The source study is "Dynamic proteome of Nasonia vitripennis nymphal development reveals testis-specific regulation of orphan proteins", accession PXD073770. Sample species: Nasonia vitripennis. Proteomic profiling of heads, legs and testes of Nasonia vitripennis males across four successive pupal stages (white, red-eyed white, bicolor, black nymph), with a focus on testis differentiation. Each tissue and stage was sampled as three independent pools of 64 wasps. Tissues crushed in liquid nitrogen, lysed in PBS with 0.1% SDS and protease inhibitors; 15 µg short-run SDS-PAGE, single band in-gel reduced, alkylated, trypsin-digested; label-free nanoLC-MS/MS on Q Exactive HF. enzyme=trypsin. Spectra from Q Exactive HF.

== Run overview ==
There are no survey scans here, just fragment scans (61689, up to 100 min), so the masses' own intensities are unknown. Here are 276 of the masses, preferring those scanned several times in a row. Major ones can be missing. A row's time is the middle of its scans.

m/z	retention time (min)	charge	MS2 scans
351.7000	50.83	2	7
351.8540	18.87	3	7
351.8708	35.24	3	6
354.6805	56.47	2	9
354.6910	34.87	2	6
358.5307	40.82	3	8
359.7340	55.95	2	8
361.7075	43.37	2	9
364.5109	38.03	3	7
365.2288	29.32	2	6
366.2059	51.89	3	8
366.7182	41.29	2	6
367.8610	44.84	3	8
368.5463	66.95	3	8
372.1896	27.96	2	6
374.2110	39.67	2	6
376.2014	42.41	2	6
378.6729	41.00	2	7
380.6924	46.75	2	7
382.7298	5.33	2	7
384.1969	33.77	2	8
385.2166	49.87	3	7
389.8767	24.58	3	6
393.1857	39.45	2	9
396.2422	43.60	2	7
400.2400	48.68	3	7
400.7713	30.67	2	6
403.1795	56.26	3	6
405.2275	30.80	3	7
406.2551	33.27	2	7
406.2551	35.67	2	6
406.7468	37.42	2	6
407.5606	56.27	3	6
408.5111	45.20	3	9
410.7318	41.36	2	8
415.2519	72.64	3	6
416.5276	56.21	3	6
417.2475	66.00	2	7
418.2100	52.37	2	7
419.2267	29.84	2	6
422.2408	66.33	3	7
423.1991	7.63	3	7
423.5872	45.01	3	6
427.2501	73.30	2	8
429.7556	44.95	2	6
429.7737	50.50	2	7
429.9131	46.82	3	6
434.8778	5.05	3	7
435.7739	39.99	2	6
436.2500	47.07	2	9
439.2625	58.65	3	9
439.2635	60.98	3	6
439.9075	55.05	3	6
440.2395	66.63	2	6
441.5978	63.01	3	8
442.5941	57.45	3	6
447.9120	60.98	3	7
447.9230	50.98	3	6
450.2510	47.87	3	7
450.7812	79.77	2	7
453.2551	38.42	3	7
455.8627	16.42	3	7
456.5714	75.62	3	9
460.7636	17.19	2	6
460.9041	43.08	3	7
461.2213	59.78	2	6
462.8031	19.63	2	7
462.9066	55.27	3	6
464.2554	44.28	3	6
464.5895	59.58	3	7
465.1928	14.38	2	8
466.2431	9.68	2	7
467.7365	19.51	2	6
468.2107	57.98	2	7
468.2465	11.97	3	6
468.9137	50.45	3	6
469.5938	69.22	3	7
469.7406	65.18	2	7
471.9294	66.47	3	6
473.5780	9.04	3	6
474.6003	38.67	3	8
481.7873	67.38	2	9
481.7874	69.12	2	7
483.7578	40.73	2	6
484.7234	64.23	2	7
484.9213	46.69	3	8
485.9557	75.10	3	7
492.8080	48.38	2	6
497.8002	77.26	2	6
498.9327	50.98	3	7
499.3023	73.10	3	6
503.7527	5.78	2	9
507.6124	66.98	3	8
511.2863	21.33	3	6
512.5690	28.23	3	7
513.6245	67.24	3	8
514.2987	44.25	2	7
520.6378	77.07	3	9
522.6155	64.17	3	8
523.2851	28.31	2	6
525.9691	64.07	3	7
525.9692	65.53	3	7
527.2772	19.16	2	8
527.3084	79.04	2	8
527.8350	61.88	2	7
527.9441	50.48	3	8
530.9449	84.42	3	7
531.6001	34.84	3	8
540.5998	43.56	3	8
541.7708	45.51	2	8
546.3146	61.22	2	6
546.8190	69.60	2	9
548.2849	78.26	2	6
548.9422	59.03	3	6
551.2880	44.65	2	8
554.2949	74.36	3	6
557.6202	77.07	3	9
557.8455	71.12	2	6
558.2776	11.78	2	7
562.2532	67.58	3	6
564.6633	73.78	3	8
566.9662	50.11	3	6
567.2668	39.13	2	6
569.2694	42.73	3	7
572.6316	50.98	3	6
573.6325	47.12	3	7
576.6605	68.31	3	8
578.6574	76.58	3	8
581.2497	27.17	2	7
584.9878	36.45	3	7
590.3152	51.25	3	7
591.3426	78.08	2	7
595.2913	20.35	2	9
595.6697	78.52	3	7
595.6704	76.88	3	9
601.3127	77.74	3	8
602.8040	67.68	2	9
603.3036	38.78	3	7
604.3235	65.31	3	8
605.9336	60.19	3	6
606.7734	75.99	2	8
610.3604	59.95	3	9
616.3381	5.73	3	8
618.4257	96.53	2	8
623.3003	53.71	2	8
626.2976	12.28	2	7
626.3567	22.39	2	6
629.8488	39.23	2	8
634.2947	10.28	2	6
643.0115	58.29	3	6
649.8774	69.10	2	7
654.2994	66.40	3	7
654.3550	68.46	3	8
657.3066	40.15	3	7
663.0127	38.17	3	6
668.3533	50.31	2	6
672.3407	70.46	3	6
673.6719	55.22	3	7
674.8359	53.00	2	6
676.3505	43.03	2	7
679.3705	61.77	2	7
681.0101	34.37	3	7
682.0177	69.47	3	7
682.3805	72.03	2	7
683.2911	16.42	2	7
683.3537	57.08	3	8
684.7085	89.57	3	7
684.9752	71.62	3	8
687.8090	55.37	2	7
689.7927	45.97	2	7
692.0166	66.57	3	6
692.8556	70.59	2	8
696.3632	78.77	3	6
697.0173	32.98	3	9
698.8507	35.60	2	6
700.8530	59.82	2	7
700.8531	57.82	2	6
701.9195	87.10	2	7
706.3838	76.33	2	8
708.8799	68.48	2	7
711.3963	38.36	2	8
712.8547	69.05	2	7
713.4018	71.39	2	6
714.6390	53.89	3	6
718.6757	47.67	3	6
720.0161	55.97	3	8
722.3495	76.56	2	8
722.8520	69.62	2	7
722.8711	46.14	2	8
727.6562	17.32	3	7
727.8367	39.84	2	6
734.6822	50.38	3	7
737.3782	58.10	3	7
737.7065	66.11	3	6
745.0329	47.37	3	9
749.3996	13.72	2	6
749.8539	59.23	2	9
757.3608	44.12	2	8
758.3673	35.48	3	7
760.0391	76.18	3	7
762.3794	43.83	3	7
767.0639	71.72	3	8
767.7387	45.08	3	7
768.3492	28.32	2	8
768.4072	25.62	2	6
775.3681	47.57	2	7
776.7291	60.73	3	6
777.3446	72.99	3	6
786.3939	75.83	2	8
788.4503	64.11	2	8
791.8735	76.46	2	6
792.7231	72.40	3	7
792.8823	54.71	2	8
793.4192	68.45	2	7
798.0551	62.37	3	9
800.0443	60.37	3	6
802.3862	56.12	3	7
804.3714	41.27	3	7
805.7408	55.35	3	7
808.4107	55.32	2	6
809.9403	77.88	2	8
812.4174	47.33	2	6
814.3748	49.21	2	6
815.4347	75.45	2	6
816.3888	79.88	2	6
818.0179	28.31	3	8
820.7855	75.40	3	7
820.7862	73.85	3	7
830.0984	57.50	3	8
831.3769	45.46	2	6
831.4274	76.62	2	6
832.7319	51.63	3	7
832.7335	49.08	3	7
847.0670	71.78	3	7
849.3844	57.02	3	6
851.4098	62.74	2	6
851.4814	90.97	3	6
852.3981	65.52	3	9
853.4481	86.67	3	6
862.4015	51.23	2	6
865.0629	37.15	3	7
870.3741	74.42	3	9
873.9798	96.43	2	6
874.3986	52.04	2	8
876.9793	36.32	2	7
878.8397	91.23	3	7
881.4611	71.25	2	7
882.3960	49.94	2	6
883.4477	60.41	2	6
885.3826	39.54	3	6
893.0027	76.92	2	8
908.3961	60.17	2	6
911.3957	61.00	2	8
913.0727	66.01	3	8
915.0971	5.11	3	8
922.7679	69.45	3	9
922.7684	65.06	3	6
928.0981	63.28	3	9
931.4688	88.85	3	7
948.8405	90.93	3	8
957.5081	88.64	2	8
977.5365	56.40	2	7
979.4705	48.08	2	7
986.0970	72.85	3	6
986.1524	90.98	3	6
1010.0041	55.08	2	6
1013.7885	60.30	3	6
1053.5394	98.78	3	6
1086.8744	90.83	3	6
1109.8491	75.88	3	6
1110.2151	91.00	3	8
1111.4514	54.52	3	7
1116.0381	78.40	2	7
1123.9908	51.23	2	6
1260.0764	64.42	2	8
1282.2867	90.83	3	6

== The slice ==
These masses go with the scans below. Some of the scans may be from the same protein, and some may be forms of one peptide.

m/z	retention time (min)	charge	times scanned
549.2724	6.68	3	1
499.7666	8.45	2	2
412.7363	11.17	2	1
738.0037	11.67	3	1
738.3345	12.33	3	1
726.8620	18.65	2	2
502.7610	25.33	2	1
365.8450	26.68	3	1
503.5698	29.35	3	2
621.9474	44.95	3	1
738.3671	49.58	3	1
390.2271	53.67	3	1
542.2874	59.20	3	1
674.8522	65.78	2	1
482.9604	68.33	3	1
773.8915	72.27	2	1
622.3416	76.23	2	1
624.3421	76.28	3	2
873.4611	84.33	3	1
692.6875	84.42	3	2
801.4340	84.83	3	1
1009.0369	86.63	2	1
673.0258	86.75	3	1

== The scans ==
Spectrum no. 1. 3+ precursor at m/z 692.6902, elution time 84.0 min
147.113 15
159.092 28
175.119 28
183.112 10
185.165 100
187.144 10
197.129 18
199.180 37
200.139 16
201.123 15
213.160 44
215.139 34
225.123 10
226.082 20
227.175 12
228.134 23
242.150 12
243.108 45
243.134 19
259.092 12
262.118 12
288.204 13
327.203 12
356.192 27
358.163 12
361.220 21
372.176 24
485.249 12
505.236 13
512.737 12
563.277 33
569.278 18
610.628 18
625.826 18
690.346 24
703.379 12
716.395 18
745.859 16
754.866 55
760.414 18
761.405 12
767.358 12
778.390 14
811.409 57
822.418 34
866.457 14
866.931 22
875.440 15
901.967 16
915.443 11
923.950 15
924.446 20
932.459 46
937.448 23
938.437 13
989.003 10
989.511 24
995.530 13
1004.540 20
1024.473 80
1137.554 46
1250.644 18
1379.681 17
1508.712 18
Sequence: VLNQLEELLSDMKSDVSR 99%
Marked peaks:
185.165,a2
1024.473,y9
811.409,y14^2
754.866,y13^2
1137.554,y10
932.459,y16^2
243.108,int. NQ
213.160,b2
199.180,int. LL-CO
822.418,y7
215.139,int. LE-CO
563.277,y5
175.119,y1
356.192,int. LNQ
989.511,y17^2 iso1
372.176,int. LEE
690.346,y12^2
937.448,y8
228.134,int. LN
866.931,y15-NH3^2
361.220,y3
924.446,y16-NH3^2 iso1
243.134,int. LE
1250.644,y11
569.278,y10^2
625.826,y11^2
1508.712,y13
1379.681,y12
745.859,y13-H2O^2
200.139,int. LN-CO
201.123,int. LS
875.440,y15^2
923.950,y16-NH3^2
227.175,int. LL
327.203,b3
512.737,y9^2
242.150,int. QL
259.092,int. EE
989.003,y17^2
225.123,int. LE-H2O
183.112,int. LS-H2O

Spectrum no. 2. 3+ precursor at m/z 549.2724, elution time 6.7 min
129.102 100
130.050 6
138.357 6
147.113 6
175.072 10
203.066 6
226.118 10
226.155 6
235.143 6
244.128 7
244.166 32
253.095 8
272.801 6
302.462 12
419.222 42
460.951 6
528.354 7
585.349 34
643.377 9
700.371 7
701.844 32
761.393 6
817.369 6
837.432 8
Sequence: DKDSKDGADADGVKPK 90%
Marked peaks:
129.102,y1-H2O
244.166,y2
701.844,y14^2
226.118,b2-H2O
643.377,y6
528.354,y5
244.128,b2
817.369,b8
147.113,y1
226.155,y2-H2O

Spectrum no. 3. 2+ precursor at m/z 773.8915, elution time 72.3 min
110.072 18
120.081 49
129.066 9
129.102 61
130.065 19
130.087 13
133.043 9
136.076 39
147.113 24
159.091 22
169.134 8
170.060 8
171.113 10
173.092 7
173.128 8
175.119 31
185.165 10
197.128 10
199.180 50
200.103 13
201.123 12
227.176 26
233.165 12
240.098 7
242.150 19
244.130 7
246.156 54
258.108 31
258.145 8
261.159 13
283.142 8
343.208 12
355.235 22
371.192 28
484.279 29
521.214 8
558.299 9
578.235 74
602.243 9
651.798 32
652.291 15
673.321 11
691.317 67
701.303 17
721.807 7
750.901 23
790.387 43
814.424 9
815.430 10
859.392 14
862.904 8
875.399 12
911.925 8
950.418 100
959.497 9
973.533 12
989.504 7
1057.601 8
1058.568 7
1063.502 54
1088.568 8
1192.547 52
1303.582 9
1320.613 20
Sequence: LLQELC(cam)VLGC(cam)DAR 99%
Marked peaks:
950.418,y8
578.235,y5
691.317,y6
1063.502,y9
246.156,y2
1192.547,y10
199.180,a2
790.387,y7
651.798,y11-H2O^2
175.119,y1
258.108,int. QE
484.279,b4
371.192,int. LQE
227.176,b2
355.235,b3
1320.613,y11
242.150,int. LQ
652.291,y11-NH3^2
171.113,int. LG
133.043,imm. C(cam)
1303.582,y11-NH3
521.214,y4
240.098,int. QE-H2O

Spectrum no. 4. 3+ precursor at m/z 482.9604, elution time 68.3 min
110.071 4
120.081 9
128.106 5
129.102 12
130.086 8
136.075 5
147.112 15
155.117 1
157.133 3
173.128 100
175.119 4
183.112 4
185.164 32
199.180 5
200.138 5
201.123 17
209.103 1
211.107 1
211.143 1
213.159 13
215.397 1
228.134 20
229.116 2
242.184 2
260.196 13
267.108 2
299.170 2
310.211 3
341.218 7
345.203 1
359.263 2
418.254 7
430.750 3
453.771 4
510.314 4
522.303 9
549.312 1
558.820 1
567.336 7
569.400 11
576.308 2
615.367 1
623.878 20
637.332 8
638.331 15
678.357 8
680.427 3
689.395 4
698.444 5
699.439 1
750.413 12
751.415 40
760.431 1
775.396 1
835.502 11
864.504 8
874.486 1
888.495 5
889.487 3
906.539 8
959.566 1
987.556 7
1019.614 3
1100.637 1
Sequence: SILNLAHEPLVLK 99%
Marked peaks:
173.128,a2
185.164,int. LV-CO
228.134,int. LN
623.878,y11^2
201.123,b2
147.112,y1
260.196,y2
213.159,int. LV
129.102,y1-H2O
569.400,y5
835.502,y7
906.539,y8
130.086,y1-NH3
341.218,int. ILN
567.336,y10^2
418.254,y7^2
200.138,int. LN-CO
698.444,y6
110.071,imm. H
183.112,b2-H2O
453.771,y8^2
510.314,y9^2
1019.614,y9
310.211,int. PLV
299.170,int. NLA
267.108,int. HE
242.184,y2-H2O
359.263,y3
615.367,y11-NH3^2
209.103,int. AH
558.820,y10-NH3^2
211.143,int. PL

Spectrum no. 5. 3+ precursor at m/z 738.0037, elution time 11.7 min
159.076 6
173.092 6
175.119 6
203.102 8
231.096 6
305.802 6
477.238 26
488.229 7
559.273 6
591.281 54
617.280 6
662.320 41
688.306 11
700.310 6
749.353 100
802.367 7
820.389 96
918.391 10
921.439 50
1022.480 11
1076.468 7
Sequence: TEKEETAEGTNTTASANGSASR 99%
Marked peaks:
749.353,y8
820.389,y9
591.281,y6
921.439,y10
662.320,y7
477.238,y5
1022.480,y11
688.306,b13-NH3^2
918.391,b8
203.102,a2
488.229,b4
802.367,y9-H2O
1076.468,b10
231.096,b2
700.310,b6-H2O
159.076,int. GT
175.119,y1
617.280,b5
173.092,int. TA

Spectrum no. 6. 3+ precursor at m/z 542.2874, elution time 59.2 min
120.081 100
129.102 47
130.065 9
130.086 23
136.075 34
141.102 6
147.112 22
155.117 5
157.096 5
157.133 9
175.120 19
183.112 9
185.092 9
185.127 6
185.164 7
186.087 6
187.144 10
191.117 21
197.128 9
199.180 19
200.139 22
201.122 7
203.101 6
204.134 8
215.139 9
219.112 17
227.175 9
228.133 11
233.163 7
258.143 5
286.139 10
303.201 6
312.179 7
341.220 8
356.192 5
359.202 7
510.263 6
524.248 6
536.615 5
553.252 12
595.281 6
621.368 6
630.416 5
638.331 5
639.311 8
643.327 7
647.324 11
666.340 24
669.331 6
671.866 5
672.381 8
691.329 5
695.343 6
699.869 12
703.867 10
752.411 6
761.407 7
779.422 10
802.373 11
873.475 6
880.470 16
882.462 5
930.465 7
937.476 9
Sequence: FAIINEPFKM(ox)DVGK 90%
Marked peaks:
120.081,imm. F
129.102,y1-H2O
130.086,y1-NH3
147.112,y1
191.117,a2
219.112,b2
647.324,y11^2
703.867,y12^2
937.476,y8
204.134,y2
873.475,y8-CH4SO
303.201,y3
671.866,y12-CH4SO^2

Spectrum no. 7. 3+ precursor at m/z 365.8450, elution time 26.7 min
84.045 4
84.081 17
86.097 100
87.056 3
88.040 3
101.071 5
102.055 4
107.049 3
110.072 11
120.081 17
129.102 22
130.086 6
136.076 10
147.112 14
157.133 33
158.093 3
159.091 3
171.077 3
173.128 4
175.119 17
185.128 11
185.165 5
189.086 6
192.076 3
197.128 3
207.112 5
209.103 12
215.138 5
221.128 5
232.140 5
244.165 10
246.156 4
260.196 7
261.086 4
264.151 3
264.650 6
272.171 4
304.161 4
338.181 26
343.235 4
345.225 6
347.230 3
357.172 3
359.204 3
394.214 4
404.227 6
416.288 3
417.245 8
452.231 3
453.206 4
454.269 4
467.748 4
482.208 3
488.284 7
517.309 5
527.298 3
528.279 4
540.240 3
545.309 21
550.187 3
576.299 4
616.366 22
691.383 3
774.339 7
Sequence: LAHSFSDYR 99%
Marked peaks:
86.097,imm. L/I
157.133,a2
338.181,y2
120.081,imm. F
175.119,y1
209.103,int. AH
185.128,b2
110.072,imm. H
136.076,imm. Y
774.339,y6
453.206,y3
540.240,y4
158.093,y1-NH3
88.040,imm. D

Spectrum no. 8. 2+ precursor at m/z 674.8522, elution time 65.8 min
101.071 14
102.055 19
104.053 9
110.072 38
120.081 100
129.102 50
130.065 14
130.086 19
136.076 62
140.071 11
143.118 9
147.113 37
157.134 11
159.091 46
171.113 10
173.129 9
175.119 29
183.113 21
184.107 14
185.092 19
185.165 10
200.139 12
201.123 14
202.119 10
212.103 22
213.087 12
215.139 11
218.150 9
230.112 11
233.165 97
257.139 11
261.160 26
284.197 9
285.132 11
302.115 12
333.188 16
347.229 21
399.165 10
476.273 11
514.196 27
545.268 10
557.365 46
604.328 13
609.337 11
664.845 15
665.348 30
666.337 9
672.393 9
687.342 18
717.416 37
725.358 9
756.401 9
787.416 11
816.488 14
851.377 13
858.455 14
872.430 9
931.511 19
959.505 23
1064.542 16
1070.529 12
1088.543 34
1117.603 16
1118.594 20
Sequence: FIETADDPLSLK 99%
Marked peaks:
120.081,imm. F
233.165,a2
129.102,y1-H2O
557.365,y5
147.113,y1
1088.543,y10
261.160,b2
959.505,y9
347.229,y3
102.055,imm. E
130.086,y1-NH3
858.455,y8
1070.529,y10-H2O
787.416,y7
666.337,precursor-NH3^2
672.393,y6

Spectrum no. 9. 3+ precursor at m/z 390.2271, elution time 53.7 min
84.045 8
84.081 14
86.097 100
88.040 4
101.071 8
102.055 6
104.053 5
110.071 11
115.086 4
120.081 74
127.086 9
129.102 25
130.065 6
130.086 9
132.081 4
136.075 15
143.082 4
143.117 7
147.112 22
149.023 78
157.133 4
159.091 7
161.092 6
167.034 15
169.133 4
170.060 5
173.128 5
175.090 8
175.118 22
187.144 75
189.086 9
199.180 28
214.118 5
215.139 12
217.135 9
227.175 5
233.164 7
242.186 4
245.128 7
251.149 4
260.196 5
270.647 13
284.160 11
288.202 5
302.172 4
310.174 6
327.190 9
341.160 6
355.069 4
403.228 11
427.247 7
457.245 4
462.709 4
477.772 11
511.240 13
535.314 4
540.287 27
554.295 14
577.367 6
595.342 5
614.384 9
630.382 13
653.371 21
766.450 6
Sequence: TLTSIIHLDR 99%
Marked peaks:
86.097,imm. L/I
187.144,a2
540.287,y4
175.118,y1
653.371,y5
270.647,y4^2
215.139,b2
403.228,y3
284.160,int. LTS-H2O
477.772,y8^2
110.071,imm. H
327.190,y5^2
427.247,y7^2
766.450,b7
88.040,imm. D
302.172,int. LTS

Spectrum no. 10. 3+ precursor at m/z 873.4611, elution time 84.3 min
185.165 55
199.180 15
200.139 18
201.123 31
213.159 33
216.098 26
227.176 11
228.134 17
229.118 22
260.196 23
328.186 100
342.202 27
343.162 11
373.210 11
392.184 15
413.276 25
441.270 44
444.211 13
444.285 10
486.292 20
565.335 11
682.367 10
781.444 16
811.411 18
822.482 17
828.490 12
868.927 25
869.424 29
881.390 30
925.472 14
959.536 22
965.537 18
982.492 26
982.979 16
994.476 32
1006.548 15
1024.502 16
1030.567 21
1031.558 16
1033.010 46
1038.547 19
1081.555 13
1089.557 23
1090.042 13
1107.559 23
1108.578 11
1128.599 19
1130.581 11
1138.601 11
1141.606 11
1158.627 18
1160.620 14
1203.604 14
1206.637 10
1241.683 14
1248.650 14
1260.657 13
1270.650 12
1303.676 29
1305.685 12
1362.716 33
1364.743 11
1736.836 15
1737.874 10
Sequence: VIDLITNIDMQGFQAHSGLASFIK 99%
Marked peaks:
328.186,b3
185.165,a2
1033.010,y19^2
441.270,b4
1362.716,y13
213.159,b2
201.123,int. ID-CO
869.424,y16^2 iso1
342.202,int. IDL
982.492,y18^2
216.098,int. TN
413.276,a4
868.927,y16^2
1089.557,y20^2
260.196,y2
959.536,y9
229.118,int. ID
1030.567,y10
1128.599,b10
200.139,int. NI-CO
1158.627,y11
811.411,y15^2
822.482,y8
228.134,int. NI
1024.502,y19-NH3^2
1736.836,y16
199.180,int. LI-CO
925.472,y17^2
1203.604,y22^2
444.211,int. TNID
1305.685,y12
343.162,int. NID
227.176,int. LI
565.335,y5
1141.606,y11-NH3

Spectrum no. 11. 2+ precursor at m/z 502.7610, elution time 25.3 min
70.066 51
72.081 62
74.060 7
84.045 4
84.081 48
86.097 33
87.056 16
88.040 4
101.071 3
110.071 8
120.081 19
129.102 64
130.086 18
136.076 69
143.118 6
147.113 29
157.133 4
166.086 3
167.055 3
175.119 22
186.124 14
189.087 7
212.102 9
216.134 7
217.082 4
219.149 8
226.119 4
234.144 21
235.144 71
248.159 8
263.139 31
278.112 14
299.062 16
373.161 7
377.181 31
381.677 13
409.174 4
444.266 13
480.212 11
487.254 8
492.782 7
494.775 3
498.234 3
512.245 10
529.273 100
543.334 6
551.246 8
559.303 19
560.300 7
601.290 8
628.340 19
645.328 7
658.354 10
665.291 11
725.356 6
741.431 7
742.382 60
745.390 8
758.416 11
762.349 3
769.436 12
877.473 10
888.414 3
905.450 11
Sequence: VYNVPQER 99%
Marked peaks:
529.273,y4
235.144,a2
136.076,imm. Y
72.081,imm. V
742.382,y6
70.066,imm. P
263.139,b2
377.181,b3
175.119,y1
628.340,y5
87.056,imm. N
278.112,int. YN
905.450,y7
512.245,y4-NH3
725.356,y6-NH3
84.045,imm. E-H2O
226.119,int. PQ
888.414,y7-NH3
101.071,imm. Q

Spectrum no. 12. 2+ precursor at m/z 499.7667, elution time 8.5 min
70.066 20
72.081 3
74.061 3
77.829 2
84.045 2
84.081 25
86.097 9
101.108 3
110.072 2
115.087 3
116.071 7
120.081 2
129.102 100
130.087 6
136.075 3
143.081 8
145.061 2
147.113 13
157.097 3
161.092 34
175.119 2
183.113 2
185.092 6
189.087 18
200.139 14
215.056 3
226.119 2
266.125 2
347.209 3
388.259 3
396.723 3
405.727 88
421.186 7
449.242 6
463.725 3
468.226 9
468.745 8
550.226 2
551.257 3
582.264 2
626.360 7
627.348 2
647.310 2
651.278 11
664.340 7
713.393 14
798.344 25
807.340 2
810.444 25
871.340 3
Sequence: TSPSTHQLK 99%
Marked peaks:
129.102,y1-H2O
405.727,y7^2
161.092,a2
84.081,imm. K-NH3
810.444,y7
70.066,imm. P
189.087,b2
713.393,y6
147.113,y1
86.097,imm. L/I
626.360,y5
664.340,int. PSTHQL
449.242,y8^2
130.087,y1-NH3
185.092,int. SP
74.061,a1
396.723,y7-H2O^2
551.257,int. PSTHQ
101.108,imm. K
157.097,int. SP-CO
388.259,y3
266.125,int. HQ
110.072,imm. H
84.045,imm. Q-NH3
Further peaks fit a co-eluting peptide: AKFTEC(cam)NK/2 at m/z 499.24, with b2 200.139, b3 347.209, y3 421.186, y4 550.226, y5 651.278, y6 798.344

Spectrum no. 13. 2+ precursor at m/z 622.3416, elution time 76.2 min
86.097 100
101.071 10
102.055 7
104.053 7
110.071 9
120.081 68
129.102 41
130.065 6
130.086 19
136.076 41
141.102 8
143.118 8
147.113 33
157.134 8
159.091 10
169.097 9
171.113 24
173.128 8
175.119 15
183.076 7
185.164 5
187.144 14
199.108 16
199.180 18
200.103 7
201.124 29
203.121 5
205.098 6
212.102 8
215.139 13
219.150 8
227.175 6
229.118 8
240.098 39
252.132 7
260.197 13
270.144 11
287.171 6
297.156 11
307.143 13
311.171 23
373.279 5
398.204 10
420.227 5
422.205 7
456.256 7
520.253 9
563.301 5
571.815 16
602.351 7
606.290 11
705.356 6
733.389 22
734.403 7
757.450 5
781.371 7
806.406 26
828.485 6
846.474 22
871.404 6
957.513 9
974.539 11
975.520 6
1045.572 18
Sequence: TPAQIMNDLLK 99%
Marked peaks:
86.097,imm. L/I
129.102,y1-H2O
147.113,y1
171.113,a2
733.389,y6
846.474,y7
130.086,y1-NH3
1045.572,y9
199.108,b2
571.815,y10^2
260.197,y2
974.539,y8
297.156,int. PAQ
270.144,b3
398.204,b4
101.071,imm. Q
957.513,y8-NH3
104.053,imm. M
602.351,y5
252.132,b3-H2O
871.404,b8
563.301,y10-NH3^2
373.279,y3

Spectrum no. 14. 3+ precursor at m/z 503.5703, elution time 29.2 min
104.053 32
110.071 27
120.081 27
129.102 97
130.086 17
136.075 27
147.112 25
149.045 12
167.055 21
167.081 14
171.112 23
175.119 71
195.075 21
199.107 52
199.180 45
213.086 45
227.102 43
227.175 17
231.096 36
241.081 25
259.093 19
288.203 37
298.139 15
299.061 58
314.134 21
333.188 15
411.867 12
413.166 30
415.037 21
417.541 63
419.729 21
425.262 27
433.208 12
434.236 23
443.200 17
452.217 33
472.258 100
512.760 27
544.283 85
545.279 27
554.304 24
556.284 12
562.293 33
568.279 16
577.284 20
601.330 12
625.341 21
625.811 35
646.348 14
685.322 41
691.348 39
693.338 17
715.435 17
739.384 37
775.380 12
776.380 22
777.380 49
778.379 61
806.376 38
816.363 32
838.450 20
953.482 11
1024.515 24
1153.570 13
Sequence: EEPEADVNAEHLR 99%
Marked peaks:
175.119,y1
417.541,y11^3
739.384,y6
288.203,y2
231.096,a2
625.811,y11^2
413.166,int. PEAD
110.071,imm. H
425.262,y3
512.760,y9^2
241.081,b2-H2O
1024.515,y9
554.304,y4
419.729,y7^2
625.341,y5
577.284,y10^2
838.450,y7
259.093,b2
568.279,y10-H2O^2
298.139,int. PEA
1153.570,y10
953.482,y8

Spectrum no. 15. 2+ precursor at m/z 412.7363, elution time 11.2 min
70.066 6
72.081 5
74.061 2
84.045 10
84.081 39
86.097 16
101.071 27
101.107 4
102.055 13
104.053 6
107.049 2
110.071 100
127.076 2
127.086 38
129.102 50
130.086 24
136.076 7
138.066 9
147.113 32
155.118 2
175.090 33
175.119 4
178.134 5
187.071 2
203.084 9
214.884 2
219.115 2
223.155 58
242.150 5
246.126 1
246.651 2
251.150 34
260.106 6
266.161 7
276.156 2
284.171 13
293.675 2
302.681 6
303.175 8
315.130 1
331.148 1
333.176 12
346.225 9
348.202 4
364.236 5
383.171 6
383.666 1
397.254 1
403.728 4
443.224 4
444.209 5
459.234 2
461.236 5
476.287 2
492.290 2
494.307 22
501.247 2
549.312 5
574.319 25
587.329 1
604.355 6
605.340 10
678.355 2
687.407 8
Sequence: HILQGEK 99%
Marked peaks:
110.071,imm. H
223.155,a2
129.102,y1-H2O
84.081,imm. K-NH3
251.150,b2
147.113,y1
101.071,imm. Q
574.319,y5
130.086,y1-NH3
86.097,imm. L/I
102.055,imm. E
333.176,y3
84.045,imm. E-H2O
346.225,b3-H2O
687.407,y6
364.236,b3
549.312,b5
444.209,y4-NH3
242.150,int. LQ
461.236,y4
403.728,precursor-H2O^2
101.107,imm. K
443.224,y4-H2O
678.355,b6
492.290,b4
246.651,b4^2
187.071,int. GE
276.156,y2
315.130,int. QGE

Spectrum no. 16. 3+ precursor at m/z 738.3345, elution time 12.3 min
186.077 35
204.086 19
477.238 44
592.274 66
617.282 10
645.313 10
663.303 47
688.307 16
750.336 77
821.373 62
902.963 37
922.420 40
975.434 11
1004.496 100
Relative to scan 5, this peptide measures about 0.99 Da heavier. Shared peaks include scan 5's b5 and y5. Moved by the same mass: scan 5's y6 to 592.274, y7 to 663.303, y8 to 750.336, y9 to 821.373, y10 to 922.420.
Sequence: TEKEETAEGTNTTASAN(deam)GSASR 90%
Marked peaks:
750.336,y8
592.274,y6
821.373,y9
663.303,y7
477.238,y5
922.420,y10
688.307,b13-NH3^2
975.434,b9
617.282,b5

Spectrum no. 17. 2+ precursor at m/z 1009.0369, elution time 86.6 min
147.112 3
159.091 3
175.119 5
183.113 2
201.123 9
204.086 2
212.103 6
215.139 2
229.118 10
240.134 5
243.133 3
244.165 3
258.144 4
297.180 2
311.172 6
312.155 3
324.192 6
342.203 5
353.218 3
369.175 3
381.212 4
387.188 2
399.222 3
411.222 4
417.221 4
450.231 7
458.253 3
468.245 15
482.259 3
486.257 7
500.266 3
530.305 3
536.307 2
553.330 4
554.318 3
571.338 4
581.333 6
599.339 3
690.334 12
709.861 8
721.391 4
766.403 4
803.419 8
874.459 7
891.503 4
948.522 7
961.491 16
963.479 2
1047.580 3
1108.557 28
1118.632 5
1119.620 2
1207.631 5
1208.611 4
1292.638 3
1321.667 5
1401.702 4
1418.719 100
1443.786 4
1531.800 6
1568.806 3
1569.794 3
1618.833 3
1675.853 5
Sequence: EVLGSLPNVFSALC(cam)LNQR 90%
Marked peaks:
1418.719,y12
1108.557,y9
961.491,y8
468.245,b5-H2O
690.334,y5
229.118,b2
201.123,a2
803.419,y6
709.861,y12^2
874.459,y7
486.257,b5
581.333,b6-H2O
324.192,b3-H2O
1531.800,y13
311.172,int. PNV
212.103,int. PN
240.134,int. LGS-H2O
175.119,y1
1207.631,y10
1675.853,y15
342.203,b3
1321.667,y11
258.144,int. LGS
1401.702,y12-NH3
891.503,b9-H2O
417.221,y3
766.403,y13^2
381.212,b4-H2O
399.222,b4
530.305,y4
1618.833,y14
599.339,b6

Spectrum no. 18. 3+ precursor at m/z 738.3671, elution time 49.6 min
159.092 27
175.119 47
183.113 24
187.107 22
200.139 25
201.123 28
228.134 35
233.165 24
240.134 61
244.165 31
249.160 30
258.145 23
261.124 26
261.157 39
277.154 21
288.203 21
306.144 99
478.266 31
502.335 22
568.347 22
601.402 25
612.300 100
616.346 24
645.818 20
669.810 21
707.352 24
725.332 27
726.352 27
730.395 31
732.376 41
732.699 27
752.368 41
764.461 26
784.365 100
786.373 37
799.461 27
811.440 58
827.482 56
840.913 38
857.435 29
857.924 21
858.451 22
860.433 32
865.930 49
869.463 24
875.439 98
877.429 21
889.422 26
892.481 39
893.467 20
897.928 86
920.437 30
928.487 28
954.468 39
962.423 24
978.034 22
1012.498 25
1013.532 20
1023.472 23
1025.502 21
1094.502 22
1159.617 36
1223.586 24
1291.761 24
Sequence: AAYLNLTQDPNHPAM(ox)SLNAR 99%
Marked peaks:
784.365,y14^2
612.300,y11^2
306.144,b3
875.439,y8
897.928,y16^2
811.440,y8-CH4SO
865.930,y16-CH4SO^2
175.119,y1
752.368,y14-CH4SO^2
954.468,y17^2
840.913,y15^2
725.332,y13-NH3^2
889.422,y16-NH3^2
1012.498,y9
707.352,y6
1223.586,y11
669.810,y12^2

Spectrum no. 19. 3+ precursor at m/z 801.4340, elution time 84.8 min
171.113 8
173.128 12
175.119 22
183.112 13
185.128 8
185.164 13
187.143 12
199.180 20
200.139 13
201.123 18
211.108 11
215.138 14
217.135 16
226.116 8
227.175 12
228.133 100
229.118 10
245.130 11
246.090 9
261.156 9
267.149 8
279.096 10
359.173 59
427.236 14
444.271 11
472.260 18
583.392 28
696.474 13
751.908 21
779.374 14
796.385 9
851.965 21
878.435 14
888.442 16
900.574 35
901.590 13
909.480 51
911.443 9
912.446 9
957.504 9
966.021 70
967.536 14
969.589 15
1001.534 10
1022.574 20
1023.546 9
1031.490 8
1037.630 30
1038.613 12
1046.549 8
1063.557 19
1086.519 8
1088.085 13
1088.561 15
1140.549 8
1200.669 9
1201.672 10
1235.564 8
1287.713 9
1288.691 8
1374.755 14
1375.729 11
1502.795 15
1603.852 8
Sequence: LNMIIDVTGASSYHGFLPVLVR 99%
Marked peaks:
228.133,b2
966.021,y18^2
359.173,b3
909.480,y17^2
900.574,y8
1037.630,y9
583.392,y5
175.119,y1
851.965,y16^2
751.908,y14^2
199.180,int. II-CO
1022.574,y19^2
201.123,int. VT
472.260,b4
217.135,int. MI-CO
1502.795,y14
1374.755,y12
200.139,a2
1088.085,y20^2
183.112,int. VT-H2O
696.474,y6
173.128,int. VT-CO
227.175,int. II
245.130,int. MI
211.108,b2-NH3
229.118,int. ID
246.090,int. NM
957.504,b9
1287.713,y11
1603.852,y15

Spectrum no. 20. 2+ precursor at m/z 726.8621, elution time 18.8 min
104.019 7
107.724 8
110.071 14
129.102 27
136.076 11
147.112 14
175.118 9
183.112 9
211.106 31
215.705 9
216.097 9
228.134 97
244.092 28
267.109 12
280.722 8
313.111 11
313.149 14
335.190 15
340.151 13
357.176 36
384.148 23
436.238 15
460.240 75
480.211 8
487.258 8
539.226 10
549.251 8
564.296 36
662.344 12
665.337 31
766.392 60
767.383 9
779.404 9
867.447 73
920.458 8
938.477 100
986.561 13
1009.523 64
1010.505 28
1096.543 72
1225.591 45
Sequence: LNESAATTTGATTSK 99%
Marked peaks:
938.477,y10
228.134,b2
867.447,y9
1096.543,y12
1009.523,y11
766.392,y8
1225.591,y13
564.296,y6
357.176,b3
211.106,b2-NH3
665.337,y7
244.092,int. NE
129.102,y1-H2O
335.190,y3
436.238,y4
147.112,y1
340.151,b3-NH3
216.097,int. NE-CO
920.458,y10-H2O

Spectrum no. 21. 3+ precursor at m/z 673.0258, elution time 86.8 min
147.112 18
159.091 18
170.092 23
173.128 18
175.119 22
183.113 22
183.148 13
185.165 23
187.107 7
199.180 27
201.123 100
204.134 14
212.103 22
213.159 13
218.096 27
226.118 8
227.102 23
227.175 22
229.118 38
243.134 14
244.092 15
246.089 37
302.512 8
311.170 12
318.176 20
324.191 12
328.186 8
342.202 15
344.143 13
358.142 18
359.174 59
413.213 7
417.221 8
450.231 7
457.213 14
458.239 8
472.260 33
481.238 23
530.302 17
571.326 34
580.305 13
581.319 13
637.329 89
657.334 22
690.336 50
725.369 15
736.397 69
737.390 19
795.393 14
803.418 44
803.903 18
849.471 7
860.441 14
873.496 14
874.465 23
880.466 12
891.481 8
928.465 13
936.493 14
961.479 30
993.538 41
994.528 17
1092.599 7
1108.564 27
The same neutral mass as scan 17, in a different charge state and at about the same time. The peaks in common include that scan's y1, y3, y4, y5, y6, y7, y8 and y9.
Sequence: EVLGSLPNVFSALC(cam)LNQR 99%
Marked peaks:
201.123,a2
690.336,y5
803.418,y6
229.118,b2
961.479,y8
1108.564,y9
874.465,y7
175.119,y1
530.302,y4
342.202,b3
311.170,int. PNV
324.191,b3-H2O
417.221,y3
891.481,b9-H2O
458.239,int. PNVF

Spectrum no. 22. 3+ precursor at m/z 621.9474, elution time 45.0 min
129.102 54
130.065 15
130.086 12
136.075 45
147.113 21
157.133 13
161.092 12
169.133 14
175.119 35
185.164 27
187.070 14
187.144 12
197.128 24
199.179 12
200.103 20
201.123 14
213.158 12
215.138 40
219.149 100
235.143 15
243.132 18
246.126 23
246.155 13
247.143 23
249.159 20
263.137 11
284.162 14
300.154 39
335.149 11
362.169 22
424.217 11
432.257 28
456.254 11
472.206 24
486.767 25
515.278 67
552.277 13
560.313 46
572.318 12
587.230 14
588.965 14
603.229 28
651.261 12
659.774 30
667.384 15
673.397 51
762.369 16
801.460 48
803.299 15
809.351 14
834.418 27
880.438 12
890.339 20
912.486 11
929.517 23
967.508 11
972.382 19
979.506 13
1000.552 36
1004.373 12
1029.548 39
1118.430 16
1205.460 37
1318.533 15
Sequence: FVDAILSNNSTDDHC(cam)R 99%
Marked peaks:
219.149,a2
300.154,int. DAI
1205.460,y10
175.119,y1
659.774,y11^2
603.229,y10^2
472.206,y3
247.143,b2
362.169,b3
890.339,y7
1118.430,y9
1318.533,y11
803.299,y6
809.351,y14^2
587.230,y4
651.261,y11-NH3^2
1004.373,y8
335.149,y2
Further peaks fit a co-eluting peptide: ELAQQIQSVAR/2 at m/z 621.84, with b2 243.132, y2 246.155, y4 432.257, y5 560.313, y6 673.397, y8 929.517, y9 1000.552

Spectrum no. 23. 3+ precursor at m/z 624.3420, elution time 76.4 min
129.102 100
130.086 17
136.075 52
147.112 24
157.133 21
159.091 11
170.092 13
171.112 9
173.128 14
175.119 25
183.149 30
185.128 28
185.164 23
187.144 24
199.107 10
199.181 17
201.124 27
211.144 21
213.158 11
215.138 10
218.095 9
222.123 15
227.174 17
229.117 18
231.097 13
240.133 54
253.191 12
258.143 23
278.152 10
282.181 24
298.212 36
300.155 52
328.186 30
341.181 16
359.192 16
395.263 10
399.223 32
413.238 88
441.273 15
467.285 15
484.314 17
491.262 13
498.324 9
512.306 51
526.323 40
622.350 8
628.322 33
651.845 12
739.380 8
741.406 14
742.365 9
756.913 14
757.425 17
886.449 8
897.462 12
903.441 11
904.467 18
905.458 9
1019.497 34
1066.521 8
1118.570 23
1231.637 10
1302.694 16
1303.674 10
Sequence: EKTPIALVDYIHNVMK 99%
Marked peaks:
129.102,y1-H2O
240.133,b2-H2O
136.075,imm. Y
298.212,int. IAL
1019.497,y8
628.322,y5
399.223,int. ALVD
328.186,int. LVD
147.112,y1
282.181,int. PIA
258.143,b2
1118.570,y9
904.467,y7
130.086,y1-NH3
359.192,b3
341.181,b3-H2O
1302.694,y11
741.406,y6
756.913,y13^2
491.262,y4
651.845,y11^2
278.152,y2
395.263,int. PIAL
1231.637,y10
739.380,b13-NH3^2
622.350,b11^2

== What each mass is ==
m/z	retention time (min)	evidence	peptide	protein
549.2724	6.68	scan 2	DKDSKDGADADGVKPK	Chromodomain-helicase-DNA-binding protein Mi-2 homolog (A0A7M7HD64)
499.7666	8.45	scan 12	TSPSTHQLK	E3 ubiquitin-protein ligase TRIP12 (A0A7M7QLQ5)
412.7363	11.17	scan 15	HILQGEK	E3 ubiquitin-protein ligase TRIP12 (A0A7M7QLQ5)
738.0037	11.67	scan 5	TEKEETAEGTNTTASANGSASR	E3 ubiquitin-protein ligase TRIP12 (A0A7M7QLQ5)
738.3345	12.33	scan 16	TEKEETAEGTNTTASAN(deam)GSASR	E3 ubiquitin-protein ligase TRIP12 (A0A7M7QLQ5)
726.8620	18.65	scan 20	LNESAATTTGATTSK	UBX domain-containing protein (A0A7M7GBS0)
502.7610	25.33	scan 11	VYNVPQER	E3 ubiquitin-protein ligase TRIP12 (A0A7M7QLQ5)
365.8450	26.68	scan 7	LAHSFSDYR	E3 ubiquitin-protein ligase TRIP12 (A0A7M7QLQ5)
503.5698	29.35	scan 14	EEPEADVNAEHLR	E3 ubiquitin-protein ligase TRIP12 (A0A7M7QLQ5)
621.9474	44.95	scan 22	FVDAILSNNSTDDHC(cam)R	E3 ubiquitin-protein ligase TRIP12 (A0A7M7QLQ5)
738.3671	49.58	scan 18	AAYLNLTQDPNHPAM(ox)SLNAR	Chromodomain-helicase-DNA-binding protein Mi-2 homolog (A0A7M7HD64)
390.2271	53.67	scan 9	TLTSIIHLDR	E3 ubiquitin-protein ligase TRIP12 (A0A7M7QLQ5)
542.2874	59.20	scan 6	FAIINEPFKM(ox)DVGK	Chromodomain-helicase-DNA-binding protein Mi-2 homolog (A0A7M7HD64)
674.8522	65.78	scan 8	FIETADDPLSLK	Uncharacterized protein (A0A7M7H8Z2)
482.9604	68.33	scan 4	SILNLAHEPLVLK	E3 ubiquitin-protein ligase TRIP12 (A0A7M7QLQ5)
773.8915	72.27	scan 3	LLQELC(cam)VLGC(cam)DAR	E3 ubiquitin-protein ligase TRIP12 (A0A7M7QLQ5)
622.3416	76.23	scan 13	TPAQIMNDLLK	E3 ubiquitin-protein ligase TRIP12 (A0A7M7QLQ5)
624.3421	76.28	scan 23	EKTPIALVDYIHNVMK	E3 ubiquitin-protein ligase TRIP12 (A0A7M7QLQ5)
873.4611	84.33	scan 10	VIDLITNIDMQGFQAHSGLASFIK	E3 ubiquitin-protein ligase TRIP12 (A0A7M7QLQ5)
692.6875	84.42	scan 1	VLNQLEELLSDMKSDVSR	Chromodomain-helicase-DNA-binding protein Mi-2 homolog (A0A7M7HD64)
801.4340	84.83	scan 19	LNMIIDVTGASSYHGFLPVLVR	E3 ubiquitin-protein ligase TRIP12 (A0A7M7QLQ5)
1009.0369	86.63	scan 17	EVLGSLPNVFSALC(cam)LNQR	E3 ubiquitin-protein ligase TRIP12 (A0A7M7QLQ5)
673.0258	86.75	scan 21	EVLGSLPNVFSALC(cam)LNQR	E3 ubiquitin-protein ligase TRIP12 (A0A7M7QLQ5)

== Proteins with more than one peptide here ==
- Scans 1, 2, 6 and 18: 4 peptides of Chromodomain-helicase-DNA-binding protein Mi-2 homolog (A0A7M7HD64). These scans cover residues 1740-1755, 1819-1832, 1863-1882 and 1914-1931 of its 2017 residues.
- Scans 3, 4, 5, 7, 9, 10, 11, 12, 13, 14, 15, 16, 17, 19, 21, 22 and 23: 15 peptides of E3 ubiquitin-protein ligase TRIP12 (A0A7M7QLQ5). These scans cover residues 245-263, 273-281, 340-349, 361-382, 455-478, 666-683, 751-763, 848-879, 918-930, 1135-1143, 1375-1381, 1387-1408 and 1417-1429 of its 4366 residues.